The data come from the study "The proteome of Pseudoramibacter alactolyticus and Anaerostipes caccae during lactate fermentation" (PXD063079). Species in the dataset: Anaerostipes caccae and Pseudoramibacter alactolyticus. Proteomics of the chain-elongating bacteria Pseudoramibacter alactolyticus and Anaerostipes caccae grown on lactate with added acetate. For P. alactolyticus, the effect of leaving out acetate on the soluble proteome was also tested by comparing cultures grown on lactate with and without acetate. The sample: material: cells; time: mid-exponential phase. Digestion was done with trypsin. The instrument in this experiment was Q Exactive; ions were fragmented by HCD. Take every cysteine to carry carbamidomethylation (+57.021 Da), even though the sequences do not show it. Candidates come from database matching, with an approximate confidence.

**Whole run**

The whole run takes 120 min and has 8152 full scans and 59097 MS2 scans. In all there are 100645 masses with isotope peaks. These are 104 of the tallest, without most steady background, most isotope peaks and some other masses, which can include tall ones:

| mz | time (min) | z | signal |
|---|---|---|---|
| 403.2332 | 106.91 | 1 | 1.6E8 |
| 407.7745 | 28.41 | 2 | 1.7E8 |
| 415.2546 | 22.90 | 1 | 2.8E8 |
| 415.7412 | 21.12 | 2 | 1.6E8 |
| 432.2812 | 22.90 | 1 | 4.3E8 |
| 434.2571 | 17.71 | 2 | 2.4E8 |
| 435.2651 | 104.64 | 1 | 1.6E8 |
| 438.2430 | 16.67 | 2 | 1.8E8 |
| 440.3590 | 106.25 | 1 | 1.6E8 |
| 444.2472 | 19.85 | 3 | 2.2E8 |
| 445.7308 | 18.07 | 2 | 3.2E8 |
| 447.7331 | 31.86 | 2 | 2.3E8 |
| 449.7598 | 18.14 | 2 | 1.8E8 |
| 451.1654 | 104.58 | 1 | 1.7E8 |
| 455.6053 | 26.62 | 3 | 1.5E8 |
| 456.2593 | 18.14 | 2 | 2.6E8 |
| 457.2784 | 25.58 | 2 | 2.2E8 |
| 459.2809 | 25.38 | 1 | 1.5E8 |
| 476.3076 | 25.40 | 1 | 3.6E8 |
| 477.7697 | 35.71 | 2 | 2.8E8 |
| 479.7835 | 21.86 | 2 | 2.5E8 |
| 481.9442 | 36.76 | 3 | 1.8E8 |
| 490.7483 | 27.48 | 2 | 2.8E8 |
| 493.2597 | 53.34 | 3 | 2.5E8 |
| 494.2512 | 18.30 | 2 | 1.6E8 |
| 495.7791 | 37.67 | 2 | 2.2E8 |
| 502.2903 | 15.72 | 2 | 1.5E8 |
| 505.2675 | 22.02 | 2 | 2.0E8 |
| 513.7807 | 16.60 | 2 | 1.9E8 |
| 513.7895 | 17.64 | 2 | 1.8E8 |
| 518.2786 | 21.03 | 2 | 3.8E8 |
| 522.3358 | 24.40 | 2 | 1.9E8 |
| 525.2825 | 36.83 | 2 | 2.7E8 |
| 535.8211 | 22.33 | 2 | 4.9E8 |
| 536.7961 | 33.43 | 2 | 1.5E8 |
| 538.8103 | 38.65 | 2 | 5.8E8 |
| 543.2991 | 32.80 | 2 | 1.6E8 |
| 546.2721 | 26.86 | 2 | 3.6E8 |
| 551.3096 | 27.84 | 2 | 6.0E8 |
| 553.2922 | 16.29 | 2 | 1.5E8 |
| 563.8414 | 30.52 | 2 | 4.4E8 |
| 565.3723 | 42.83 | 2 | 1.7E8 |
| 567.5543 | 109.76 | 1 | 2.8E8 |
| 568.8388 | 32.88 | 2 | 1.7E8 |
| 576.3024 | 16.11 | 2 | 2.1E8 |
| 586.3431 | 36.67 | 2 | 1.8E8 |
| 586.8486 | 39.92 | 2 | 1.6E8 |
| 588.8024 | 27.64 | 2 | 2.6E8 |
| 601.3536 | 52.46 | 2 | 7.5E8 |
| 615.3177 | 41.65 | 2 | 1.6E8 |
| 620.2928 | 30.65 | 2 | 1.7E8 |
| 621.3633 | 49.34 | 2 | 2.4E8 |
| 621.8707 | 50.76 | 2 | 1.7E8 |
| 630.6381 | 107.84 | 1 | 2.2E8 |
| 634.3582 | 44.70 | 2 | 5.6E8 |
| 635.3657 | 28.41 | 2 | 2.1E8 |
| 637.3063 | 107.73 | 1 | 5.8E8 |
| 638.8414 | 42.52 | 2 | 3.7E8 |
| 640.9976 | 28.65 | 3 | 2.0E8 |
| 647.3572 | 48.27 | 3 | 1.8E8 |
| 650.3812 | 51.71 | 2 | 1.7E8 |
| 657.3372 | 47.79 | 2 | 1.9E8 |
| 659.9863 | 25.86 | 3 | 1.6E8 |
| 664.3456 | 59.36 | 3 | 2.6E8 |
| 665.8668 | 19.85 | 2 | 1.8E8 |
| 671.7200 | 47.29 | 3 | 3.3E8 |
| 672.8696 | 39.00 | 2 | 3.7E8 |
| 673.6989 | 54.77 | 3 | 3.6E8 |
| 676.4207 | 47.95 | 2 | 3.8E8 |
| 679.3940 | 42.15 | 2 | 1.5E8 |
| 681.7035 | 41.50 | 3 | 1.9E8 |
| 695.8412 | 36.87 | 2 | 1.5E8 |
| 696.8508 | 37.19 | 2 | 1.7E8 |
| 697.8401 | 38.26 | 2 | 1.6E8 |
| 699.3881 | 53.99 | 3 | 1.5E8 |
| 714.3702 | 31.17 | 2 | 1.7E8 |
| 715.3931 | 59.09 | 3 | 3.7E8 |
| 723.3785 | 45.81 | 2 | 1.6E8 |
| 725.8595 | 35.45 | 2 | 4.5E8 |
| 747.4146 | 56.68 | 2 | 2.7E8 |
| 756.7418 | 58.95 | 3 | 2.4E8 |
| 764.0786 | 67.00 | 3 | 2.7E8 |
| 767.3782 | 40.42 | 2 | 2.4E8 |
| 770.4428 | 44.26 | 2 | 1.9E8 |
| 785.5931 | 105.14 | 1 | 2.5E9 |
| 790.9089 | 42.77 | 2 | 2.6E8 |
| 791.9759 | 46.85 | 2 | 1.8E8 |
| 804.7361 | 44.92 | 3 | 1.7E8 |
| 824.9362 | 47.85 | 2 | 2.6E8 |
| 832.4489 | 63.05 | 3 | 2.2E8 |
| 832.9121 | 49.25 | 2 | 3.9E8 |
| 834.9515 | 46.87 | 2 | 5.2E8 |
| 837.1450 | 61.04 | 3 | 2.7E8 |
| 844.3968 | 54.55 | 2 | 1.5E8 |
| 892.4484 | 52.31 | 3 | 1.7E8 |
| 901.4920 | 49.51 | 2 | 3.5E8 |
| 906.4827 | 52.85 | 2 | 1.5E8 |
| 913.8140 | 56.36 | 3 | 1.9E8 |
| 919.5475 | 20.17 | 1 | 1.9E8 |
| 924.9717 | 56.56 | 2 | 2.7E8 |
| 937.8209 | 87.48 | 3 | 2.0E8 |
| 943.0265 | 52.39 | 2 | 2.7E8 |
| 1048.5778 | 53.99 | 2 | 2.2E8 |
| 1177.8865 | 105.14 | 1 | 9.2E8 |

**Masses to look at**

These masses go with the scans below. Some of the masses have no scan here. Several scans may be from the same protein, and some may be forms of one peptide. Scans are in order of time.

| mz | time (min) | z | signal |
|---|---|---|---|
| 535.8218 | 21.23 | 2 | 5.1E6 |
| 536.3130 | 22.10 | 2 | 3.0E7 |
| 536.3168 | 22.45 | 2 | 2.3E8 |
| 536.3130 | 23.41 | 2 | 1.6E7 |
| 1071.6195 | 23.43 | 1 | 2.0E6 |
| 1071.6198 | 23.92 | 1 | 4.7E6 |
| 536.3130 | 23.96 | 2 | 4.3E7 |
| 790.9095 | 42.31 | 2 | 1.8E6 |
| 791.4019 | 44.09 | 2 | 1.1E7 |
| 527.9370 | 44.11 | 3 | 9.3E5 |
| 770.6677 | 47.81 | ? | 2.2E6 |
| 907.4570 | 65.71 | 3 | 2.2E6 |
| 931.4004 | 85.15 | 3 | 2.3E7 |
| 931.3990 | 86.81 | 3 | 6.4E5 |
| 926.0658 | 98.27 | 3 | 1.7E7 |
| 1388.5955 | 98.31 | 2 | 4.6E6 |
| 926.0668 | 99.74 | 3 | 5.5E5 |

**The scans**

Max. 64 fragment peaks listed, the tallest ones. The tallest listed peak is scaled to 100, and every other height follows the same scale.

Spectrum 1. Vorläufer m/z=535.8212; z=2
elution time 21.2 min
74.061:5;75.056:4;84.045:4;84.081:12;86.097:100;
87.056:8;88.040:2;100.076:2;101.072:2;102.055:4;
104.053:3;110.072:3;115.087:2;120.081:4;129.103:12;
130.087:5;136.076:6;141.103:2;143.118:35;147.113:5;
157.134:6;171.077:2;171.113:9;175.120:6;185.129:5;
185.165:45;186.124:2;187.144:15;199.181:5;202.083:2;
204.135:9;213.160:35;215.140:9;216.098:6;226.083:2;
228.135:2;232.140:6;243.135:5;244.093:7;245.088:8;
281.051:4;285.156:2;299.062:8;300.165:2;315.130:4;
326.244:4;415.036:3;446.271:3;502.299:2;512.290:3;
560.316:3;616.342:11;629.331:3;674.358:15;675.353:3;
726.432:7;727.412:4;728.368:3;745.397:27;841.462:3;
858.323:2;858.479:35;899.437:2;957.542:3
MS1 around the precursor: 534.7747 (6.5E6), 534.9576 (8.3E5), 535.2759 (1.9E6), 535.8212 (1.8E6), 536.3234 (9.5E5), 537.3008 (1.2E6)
Peak assignments: 175.12 [y1] | 232.14 [y2] | 446.27 [y4] | 560.32 [y5] | 674.36 [y6] | 745.40 [y7] | 858.48 [y8] | 957.54 [y9] | 213.16 [b2] | 326.24 [b3] | 728.37 [y7-17] | 841.46 [y8-17] | 185.17 [a2] | 143.12 [internal-IG-28] | 157.13 [internal-IA-28] | 171.11 [internal-IG] | 185.13 [internal-IA] | 187.14 [internal-TI-28] | 215.14 [internal-TI] | 216.10 [internal-NT] | 74.06 [immonium T] | 86.10 [immonium L/I] | 87.06 [immonium N]
Ranked matches:
  IVIANNTIGR	99%

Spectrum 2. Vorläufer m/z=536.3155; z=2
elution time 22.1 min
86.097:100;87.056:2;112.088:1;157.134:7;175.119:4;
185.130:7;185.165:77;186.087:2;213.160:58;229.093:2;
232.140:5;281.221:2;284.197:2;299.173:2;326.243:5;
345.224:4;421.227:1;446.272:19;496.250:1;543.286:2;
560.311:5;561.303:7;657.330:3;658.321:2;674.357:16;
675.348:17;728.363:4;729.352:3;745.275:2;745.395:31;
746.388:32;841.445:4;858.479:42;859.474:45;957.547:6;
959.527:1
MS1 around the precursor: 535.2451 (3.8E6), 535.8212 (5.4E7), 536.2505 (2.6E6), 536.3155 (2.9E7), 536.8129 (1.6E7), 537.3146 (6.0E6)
Peak assignments: 175.12 [y1] | 232.14 [y2] | 345.22 [y3] | 446.27 [y4] | 560.31 [y5] | 674.36 [y6] | 745.40 [y7] | 858.48 [y8] | 957.55 [y9] | 213.16 [b2] | 326.24 [b3] | 543.29 [y5-17] | 657.33 [y6-17] | 728.36 [y7-17] | 841.45 [y8-17] | 421.23 [y8-17^2+] | 185.17 [a2] | 157.13 [internal-IA-28] | 185.13 [internal-IA] | 186.09 [internal-AN] | 229.09 [internal-NN] | 284.20 [internal-VIA] | 299.17 [internal-IAN] | 86.10 [immonium L/I] | 87.06 [immonium N] | 112.09 [immonium R-17]
Ranked matches:
  IVIANNTIGR via the M+1 peak	55%
  IVIANN(deam)TIGR	25%
  IVIAN(deam)NTIGR	10%

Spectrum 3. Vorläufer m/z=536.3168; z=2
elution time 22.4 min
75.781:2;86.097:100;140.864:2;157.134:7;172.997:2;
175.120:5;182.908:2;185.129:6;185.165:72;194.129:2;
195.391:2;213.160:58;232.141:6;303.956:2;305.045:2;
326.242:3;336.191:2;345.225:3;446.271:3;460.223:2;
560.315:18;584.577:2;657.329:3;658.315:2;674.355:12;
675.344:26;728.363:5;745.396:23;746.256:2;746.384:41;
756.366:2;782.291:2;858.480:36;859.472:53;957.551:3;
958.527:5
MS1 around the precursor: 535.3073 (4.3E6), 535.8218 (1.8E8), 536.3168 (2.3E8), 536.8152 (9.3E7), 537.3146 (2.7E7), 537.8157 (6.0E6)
Relative to scan 1, this peptide measures about 0.99 Da heavier. Recurring here: scan 1's b2, b3, y1, y2, y4 and y5. Moved by the same mass: that scan's y6 to 675.34, y7 to 746.38, y8 to 859.47, y9 to 958.53.
Peak assignments: 175.12 [y1] | 232.14 [y2] | 345.23 [y3] | 446.27 [y4] | 560.32 [y5] | 675.34 [y6] | 746.38 [y7] | 859.47 [y8] | 958.53 [y9] | 213.16 [b2] | 326.24 [b3] | 657.33 [y6-18] | 658.32 [y6-17] | 728.36 [y7-18] | 185.17 [a2] | 157.13 [internal-IA-28] | 185.13 [internal-IA] | 86.10 [immonium L/I]
Ranked matches:
  IVIAN(deam)NTIGR	85%

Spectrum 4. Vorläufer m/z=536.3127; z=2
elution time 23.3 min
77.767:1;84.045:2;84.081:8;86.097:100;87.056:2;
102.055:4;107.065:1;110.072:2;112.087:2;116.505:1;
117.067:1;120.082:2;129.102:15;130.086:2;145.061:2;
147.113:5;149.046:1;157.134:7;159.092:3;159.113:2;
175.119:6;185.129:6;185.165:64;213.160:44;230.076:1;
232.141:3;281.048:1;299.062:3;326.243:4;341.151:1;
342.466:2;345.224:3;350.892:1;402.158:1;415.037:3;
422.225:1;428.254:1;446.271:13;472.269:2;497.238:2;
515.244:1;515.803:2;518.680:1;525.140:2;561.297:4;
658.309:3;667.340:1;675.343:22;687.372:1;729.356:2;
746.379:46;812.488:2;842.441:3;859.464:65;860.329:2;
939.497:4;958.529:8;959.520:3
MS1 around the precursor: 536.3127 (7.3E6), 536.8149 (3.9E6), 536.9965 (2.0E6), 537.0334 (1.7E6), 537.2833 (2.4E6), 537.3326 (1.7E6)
The same precursor as scan 3. A modification may sit on another residue here, which would move the fragments between the two sites. Recurring here: that scan's y1, y2, y3, y4, y6, y7, y8 and y9.
Peak assignments: 175.12 [y1] | 232.14 [y2] | 345.22 [y3] | 446.27 [y4] | 561.30 [y5] | 675.34 [y6] | 746.38 [y7] | 859.46 [y8] | 958.53 [y9] | 213.16 [b2] | 326.24 [b3] | 428.25 [y4-18] | 658.31 [y6-17] | 729.36 [y7-17] | 842.44 [y8-17] | 185.17 [a2] | 157.13 [internal-IA-28] | 185.13 [internal-IA] | 230.08 [internal-NN(deam)] | 86.10 [immonium L/I] | 87.06 [immonium N] | 112.09 [immonium R-17]
Ranked matches:
  IVIANN(deam)TIGR	98%

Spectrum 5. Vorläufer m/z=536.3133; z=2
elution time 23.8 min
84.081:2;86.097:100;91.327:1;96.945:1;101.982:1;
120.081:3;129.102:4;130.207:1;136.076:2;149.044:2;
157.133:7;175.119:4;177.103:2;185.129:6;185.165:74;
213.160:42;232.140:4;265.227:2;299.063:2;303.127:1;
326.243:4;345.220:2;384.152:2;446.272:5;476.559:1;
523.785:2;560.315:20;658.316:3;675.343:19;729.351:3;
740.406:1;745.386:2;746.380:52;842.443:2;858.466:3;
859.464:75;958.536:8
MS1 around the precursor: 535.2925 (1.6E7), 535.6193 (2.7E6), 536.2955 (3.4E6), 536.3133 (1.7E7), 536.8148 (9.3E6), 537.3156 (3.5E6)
Same precursor as scan 4 and at about the same time. A modification may sit on another residue here, which would move the fragments between the two sites. Shared peaks include scan 4's b3, y1, y2, y4, y6, y7, y8 and y9.
Peak assignments: 175.12 [y1] | 232.14 [y2] | 446.27 [y4] | 560.32 [y5] | 675.34 [y6] | 746.38 [y7] | 859.46 [y8] | 958.54 [y9] | 213.16 [b2] | 326.24 [b3] | 658.32 [y6-17] | 729.35 [y7-17] | 842.44 [y8-17] | 185.17 [a2] | 157.13 [internal-IA-28] | 185.13 [internal-IA] | 86.10 [immonium L/I]
Ranked matches:
  IVIAN(deam)NTIGR	98%

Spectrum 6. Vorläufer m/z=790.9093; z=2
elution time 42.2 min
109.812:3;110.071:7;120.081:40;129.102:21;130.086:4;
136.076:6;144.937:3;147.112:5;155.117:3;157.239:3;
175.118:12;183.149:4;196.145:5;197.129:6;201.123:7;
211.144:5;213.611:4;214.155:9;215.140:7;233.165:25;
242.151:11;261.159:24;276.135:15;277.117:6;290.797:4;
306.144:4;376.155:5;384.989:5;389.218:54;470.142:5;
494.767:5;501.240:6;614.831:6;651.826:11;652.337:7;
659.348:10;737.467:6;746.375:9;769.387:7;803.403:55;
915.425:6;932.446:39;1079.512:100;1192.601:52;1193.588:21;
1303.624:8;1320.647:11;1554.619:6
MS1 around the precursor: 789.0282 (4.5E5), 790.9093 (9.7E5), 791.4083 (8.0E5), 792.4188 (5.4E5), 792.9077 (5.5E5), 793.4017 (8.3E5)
Peak assignments: 175.12 [y1] | 659.35 [y5] | 746.38 [y6] | 803.40 [y7] | 932.45 [y8] | 1079.51 [y9] | 1192.60 [y10] | 1320.65 [y11] | 261.16 [b2] | 389.22 [b3] | 915.43 [y8-17] | 1303.62 [y11-17] | 651.83 [y11-18^2+] | 233.17 [a2] | 214.16 [internal-QI-28] | 242.15 [internal-QI] | 276.14 [internal-FQ] | 277.12 [internal-FE] | 120.08 [immonium F]
Ranked matches:
  IFQIFEGSNEIQR	99%

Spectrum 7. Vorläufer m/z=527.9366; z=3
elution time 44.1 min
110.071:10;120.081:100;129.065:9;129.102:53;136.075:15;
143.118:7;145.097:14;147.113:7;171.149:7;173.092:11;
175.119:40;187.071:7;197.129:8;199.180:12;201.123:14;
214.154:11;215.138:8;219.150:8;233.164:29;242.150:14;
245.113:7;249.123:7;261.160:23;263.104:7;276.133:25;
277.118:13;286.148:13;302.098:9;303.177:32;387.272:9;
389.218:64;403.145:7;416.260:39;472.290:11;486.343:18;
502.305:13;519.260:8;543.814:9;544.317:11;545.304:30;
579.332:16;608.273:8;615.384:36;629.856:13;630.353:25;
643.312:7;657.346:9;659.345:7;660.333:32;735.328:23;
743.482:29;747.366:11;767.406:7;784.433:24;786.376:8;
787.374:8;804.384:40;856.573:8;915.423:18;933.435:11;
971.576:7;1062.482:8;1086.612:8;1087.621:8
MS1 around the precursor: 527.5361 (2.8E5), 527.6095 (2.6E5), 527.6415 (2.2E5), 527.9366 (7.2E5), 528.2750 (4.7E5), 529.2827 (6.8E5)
Compared with scan 6, the neutral mass is about 0.98 Da heavier. Shared peaks include that scan's b2, b3 and y1. Moved by the same mass: that scan's y5 to 660.33, y6 to 747.37, y7 to 804.38, y8 to 933.44.
Peak assignments: 175.12 [y1] | 303.18 [y2] | 416.26 [y3] | 545.30 [y4] | 660.33 [y5] | 747.37 [y6] | 804.38 [y7] | 933.44 [y8] | 261.16 [b2] | 389.22 [b3] | 502.31 [b4] | 286.15 [y2-17] | 643.31 [y5-17] | 786.38 [y7-18] | 915.42 [y8-18] | 1062.48 [y9-18] | 233.16 [a2] | 187.07 [internal-EG] | 214.15 [internal-QI-28] | 242.15 [internal-QI] | 249.12 [internal-FE-28] | 276.13 [internal-FQ] | 277.12 [internal-FE] | 120.08 [immonium F]
Ranked matches:
  IFQIFEGSN(deam)EIQR	98%

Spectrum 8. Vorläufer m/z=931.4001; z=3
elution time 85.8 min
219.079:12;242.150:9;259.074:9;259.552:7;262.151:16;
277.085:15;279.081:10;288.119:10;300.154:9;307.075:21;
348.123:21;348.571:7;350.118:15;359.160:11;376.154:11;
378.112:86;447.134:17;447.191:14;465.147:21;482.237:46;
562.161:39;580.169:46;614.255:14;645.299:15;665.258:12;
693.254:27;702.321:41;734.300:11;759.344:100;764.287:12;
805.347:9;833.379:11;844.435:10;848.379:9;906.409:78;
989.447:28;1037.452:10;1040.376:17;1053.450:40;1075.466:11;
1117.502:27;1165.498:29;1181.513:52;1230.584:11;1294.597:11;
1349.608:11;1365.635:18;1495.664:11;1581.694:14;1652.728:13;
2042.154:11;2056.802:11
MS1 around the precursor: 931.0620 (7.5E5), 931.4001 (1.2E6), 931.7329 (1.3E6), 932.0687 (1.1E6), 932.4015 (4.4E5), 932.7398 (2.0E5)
Peak assignments: 262.15 [y2] | 482.24 [y4] | 645.30 [y5] | 702.32 [y6] | 759.34 [y7] | 906.41 [y8] | 1053.45 [y9] | 1181.51 [y10] | 1294.60 [y11] | 1365.64 [y12] | 1581.69 [y14] | 1652.73 [y15] | 989.45 [y9-64] | 1117.50 [y10-64] | 1230.58 [y11-64] | 288.12 [internal-ASE] | 300.15 [internal-DIA] | 359.16 [internal-ASEA]
Ranked matches:
  CYASDIAMEVASEAIQM(ox)FGGYGYSR	90%

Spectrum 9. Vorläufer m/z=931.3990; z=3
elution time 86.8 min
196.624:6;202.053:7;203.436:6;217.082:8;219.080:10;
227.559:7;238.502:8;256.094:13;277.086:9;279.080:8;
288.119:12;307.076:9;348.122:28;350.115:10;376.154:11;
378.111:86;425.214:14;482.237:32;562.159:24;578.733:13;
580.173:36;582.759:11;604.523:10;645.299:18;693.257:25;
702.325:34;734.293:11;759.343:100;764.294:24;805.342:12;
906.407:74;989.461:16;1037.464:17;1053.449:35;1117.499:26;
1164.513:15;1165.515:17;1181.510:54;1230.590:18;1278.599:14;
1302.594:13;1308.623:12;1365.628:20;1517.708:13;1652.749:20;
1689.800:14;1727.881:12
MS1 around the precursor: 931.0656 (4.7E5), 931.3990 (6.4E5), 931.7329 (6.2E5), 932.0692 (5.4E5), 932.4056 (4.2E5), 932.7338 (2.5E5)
The same precursor as scan 8. The peaks in common include scan 8's y5, y6, y7, y8, y9, y10, y12 and y15.
Peak assignments: 425.21 [y3] | 482.24 [y4] | 645.30 [y5] | 702.33 [y6] | 759.34 [y7] | 906.41 [y8] | 1053.45 [y9] | 1181.51 [y10] | 1365.63 [y12] | 1652.75 [y15] | 1230.59 [y11-64] | 1517.71 [y14-64] | 217.08 [internal-SE] | 288.12 [internal-ASE]
Ranked matches:
  CYASDIAMEVASEAIQM(ox)FGGYGYSR	80%
  CYASDIAM(ox)EVASEAIQMFGGYGYSR	10%
Localization is not certain.

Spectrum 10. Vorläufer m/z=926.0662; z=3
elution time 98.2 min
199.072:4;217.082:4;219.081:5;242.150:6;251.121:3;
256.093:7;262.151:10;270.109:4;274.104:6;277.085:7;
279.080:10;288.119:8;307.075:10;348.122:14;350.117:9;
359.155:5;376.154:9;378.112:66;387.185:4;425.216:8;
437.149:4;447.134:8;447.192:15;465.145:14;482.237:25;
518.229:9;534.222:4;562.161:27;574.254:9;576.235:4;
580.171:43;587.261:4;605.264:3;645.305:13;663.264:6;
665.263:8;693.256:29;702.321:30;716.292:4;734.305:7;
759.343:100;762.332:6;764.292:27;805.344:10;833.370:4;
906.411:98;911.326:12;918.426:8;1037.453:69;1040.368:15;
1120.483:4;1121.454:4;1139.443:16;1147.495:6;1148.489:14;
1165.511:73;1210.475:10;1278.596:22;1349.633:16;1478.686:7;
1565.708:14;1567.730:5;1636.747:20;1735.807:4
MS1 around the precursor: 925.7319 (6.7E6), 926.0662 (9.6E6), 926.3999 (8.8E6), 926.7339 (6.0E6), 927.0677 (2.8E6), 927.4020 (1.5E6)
Relative to scan 8, the neutral mass is about 16.00 Da lighter. Shared peaks include that scan's y2, y4, y5, y6, y7 and y8. Shifted by that mass: scan 8's y9 to 1037.45, y10 to 1165.51, y11 to 1278.60, y12 to 1349.63, y14 to 1565.71.
Peak assignments: 262.15 [y2] | 425.22 [y3] | 482.24 [y4] | 645.31 [y5] | 702.32 [y6] | 759.34 [y7] | 906.41 [y8] | 1037.45 [y9] | 1165.51 [y10] | 1278.60 [y11] | 1349.63 [y12] | 1478.69 [y13] | 1565.71 [y14] | 1636.75 [y15] | 1735.81 [y16] | 1147.50 [y10-18] | 1148.49 [y10-17] | 574.25 [y10-18^2+] | 199.07 [internal-SE-18] | 217.08 [internal-SE] | 242.15 [internal-IQ] | 256.09 [internal-ASD-18] | 270.11 [internal-ASE-18] | 274.10 [internal-ASD] | 288.12 [internal-ASE] | 359.16 [internal-ASEA] | 387.19 [internal-ASDI]
Ranked matches:
  CYASDIAMEVASEAIQMFGGYGYSR	90%

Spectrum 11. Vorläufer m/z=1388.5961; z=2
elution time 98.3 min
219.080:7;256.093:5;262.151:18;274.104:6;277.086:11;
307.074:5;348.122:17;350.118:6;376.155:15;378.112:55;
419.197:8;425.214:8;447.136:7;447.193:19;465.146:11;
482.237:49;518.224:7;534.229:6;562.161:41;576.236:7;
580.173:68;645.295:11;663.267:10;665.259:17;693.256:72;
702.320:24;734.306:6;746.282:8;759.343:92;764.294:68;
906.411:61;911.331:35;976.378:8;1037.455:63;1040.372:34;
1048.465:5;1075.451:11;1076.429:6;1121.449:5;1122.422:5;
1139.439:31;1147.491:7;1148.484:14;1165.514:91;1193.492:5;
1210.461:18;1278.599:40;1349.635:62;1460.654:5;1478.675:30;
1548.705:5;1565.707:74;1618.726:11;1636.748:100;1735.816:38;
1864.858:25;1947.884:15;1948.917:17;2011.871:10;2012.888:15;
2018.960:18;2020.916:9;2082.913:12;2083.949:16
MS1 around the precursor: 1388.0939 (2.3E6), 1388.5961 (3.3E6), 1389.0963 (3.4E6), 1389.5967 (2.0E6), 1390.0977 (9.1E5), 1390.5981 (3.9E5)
Same neutral mass as scan 10, at another charge and at about the same time. The peaks in common include that scan's y9, y10, y11, y12, y13, y14, y15 and y16.
Peak assignments: 262.15 [y2] | 425.21 [y3] | 482.24 [y4] | 645.30 [y5] | 702.32 [y6] | 759.34 [y7] | 906.41 [y8] | 1037.46 [y9] | 1165.51 [y10] | 1278.60 [y11] | 1349.64 [y12] | 1478.68 [y13] | 1565.71 [y14] | 1636.75 [y15] | 1735.82 [y16] | 1864.86 [y17] | 1147.49 [y10-18] | 1148.48 [y10-17] | 1460.65 [y13-18] | 1618.73 [y15-18] | 1193.49 [b11-18] | 256.09 [internal-ASD-18] | 274.10 [internal-ASD]
Ranked matches:
  CYASDIAMEVASEAIQMFGGYGYSR	90%

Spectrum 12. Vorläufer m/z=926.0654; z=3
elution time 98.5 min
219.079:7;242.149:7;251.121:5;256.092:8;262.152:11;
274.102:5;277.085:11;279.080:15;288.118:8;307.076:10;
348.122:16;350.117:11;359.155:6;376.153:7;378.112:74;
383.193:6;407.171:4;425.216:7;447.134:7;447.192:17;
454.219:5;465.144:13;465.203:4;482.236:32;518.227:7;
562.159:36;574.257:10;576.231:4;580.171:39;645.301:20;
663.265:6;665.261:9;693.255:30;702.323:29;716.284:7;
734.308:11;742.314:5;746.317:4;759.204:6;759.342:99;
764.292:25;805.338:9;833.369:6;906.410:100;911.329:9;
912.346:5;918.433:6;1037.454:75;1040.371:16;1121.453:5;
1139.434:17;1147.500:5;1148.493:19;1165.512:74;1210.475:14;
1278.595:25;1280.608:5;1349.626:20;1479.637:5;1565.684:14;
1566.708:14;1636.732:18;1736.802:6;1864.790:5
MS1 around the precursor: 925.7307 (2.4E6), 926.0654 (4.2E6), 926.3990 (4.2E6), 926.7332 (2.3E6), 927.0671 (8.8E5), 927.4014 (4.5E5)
The same precursor as scan 10 and at about the same time. Recurring here: that scan's y7, y8, y9, y10, y11, y12, y14 and y15.
Peak assignments: 262.15 [y2] | 425.22 [y3] | 482.24 [y4] | 645.30 [y5] | 702.32 [y6] | 759.34 [y7] | 906.41 [y8] | 1037.45 [y9] | 1165.51 [y10] | 1278.60 [y11] | 1349.63 [y12] | 1565.68 [y14] | 1636.73 [y15] | 912.35 [b8] | 465.20 [y4-17] | 742.31 [y7-17] | 1147.50 [y10-18] | 1148.49 [y10-17] | 574.26 [y10-18^2+] | 242.15 [internal-IQ] | 256.09 [internal-ASD-18] | 274.10 [internal-ASD] | 288.12 [internal-ASE] | 359.16 [internal-ASEA]
Ranked matches:
  CYASDIAMEVASEAIQMFGGYGYSR	90%

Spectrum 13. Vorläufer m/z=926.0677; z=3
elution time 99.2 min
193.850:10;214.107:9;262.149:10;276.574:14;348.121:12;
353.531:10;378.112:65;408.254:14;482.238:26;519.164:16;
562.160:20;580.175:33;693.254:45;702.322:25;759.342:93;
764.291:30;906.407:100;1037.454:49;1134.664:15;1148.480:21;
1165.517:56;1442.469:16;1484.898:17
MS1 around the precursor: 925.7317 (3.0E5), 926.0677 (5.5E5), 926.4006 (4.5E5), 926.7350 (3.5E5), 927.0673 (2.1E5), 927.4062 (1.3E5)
The same neutral mass as scan 11, in a different charge state. Shared peaks include scan 11's y2, y4, y6, y7, y8, y9 and y10.
Peak assignments: 262.15 [y2] | 482.24 [y4] | 702.32 [y6] | 759.34 [y7] | 906.41 [y8] | 1037.45 [y9] | 1165.52 [y10] | 1148.48 [y10-17]
Ranked matches:
  CYASDIAMEVASEAIQMFGGYGYSR	90%

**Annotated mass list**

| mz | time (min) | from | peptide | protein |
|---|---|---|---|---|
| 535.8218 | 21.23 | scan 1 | IVIANNTIGR | Acyl-CoA dehydrogenase, C-terminal domain protein (B0MCQ4) |
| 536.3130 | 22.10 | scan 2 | IVIANNTIGR via the M+1 peak (modification uncertain) | Acyl-CoA dehydrogenase, C-terminal domain protein (B0MCQ4) |
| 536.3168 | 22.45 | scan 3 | IVIAN(deam)NTIGR | Acyl-CoA dehydrogenase, C-terminal domain protein (B0MCQ4) |
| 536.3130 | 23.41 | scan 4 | IVIANN(deam)TIGR | Acyl-CoA dehydrogenase, C-terminal domain protein (B0MCQ4) |
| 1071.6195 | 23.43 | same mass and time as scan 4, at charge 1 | IVIANN(deam)TIGR | Acyl-CoA dehydrogenase, C-terminal domain protein (B0MCQ4) |
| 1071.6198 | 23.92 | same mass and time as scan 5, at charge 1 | IVIAN(deam)NTIGR | Acyl-CoA dehydrogenase, C-terminal domain protein (B0MCQ4) |
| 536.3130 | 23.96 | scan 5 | IVIAN(deam)NTIGR | Acyl-CoA dehydrogenase, C-terminal domain protein (B0MCQ4) |
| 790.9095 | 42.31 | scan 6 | IFQIFEGSNEIQR | Acyl-CoA dehydrogenase, C-terminal domain protein (B0MCQ4) |
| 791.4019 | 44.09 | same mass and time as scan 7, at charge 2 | IFQIFEGSN(deam)EIQR | Acyl-CoA dehydrogenase, C-terminal domain protein (B0MCQ4) |
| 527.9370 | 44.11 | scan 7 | IFQIFEGSN(deam)EIQR | Acyl-CoA dehydrogenase, C-terminal domain protein (B0MCQ4) |
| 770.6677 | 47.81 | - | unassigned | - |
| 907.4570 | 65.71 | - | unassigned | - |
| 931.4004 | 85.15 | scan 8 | CYASDIAMEVASEAIQM(ox)FGGYGYSR | Acyl-CoA dehydrogenase, C-terminal domain protein (B0MCQ4) |
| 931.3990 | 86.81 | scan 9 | CYASDIAMEVASEAIQM(ox)FGGYGYSR (site uncertain) | Acyl-CoA dehydrogenase, C-terminal domain protein (B0MCQ4) |
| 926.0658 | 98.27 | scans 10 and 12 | CYASDIAMEVASEAIQMFGGYGYSR | Acyl-CoA dehydrogenase, C-terminal domain protein (B0MCQ4) |
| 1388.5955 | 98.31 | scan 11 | CYASDIAMEVASEAIQMFGGYGYSR | Acyl-CoA dehydrogenase, C-terminal domain protein (B0MCQ4) |
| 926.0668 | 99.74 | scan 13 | CYASDIAMEVASEAIQMFGGYGYSR | Acyl-CoA dehydrogenase, C-terminal domain protein (B0MCQ4) |

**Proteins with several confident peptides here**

- Scans 1, 2, 3, 4, 5, 6, 7, 8, 9, 10, 11, 12 and 13: 3 peptides of Acyl-CoA dehydrogenase, C-terminal domain protein (ANACAC_01346, B0MCQ4, Anaerostipes caccae). These scans cover residues 319-343 and 356-378 of its 378 residues.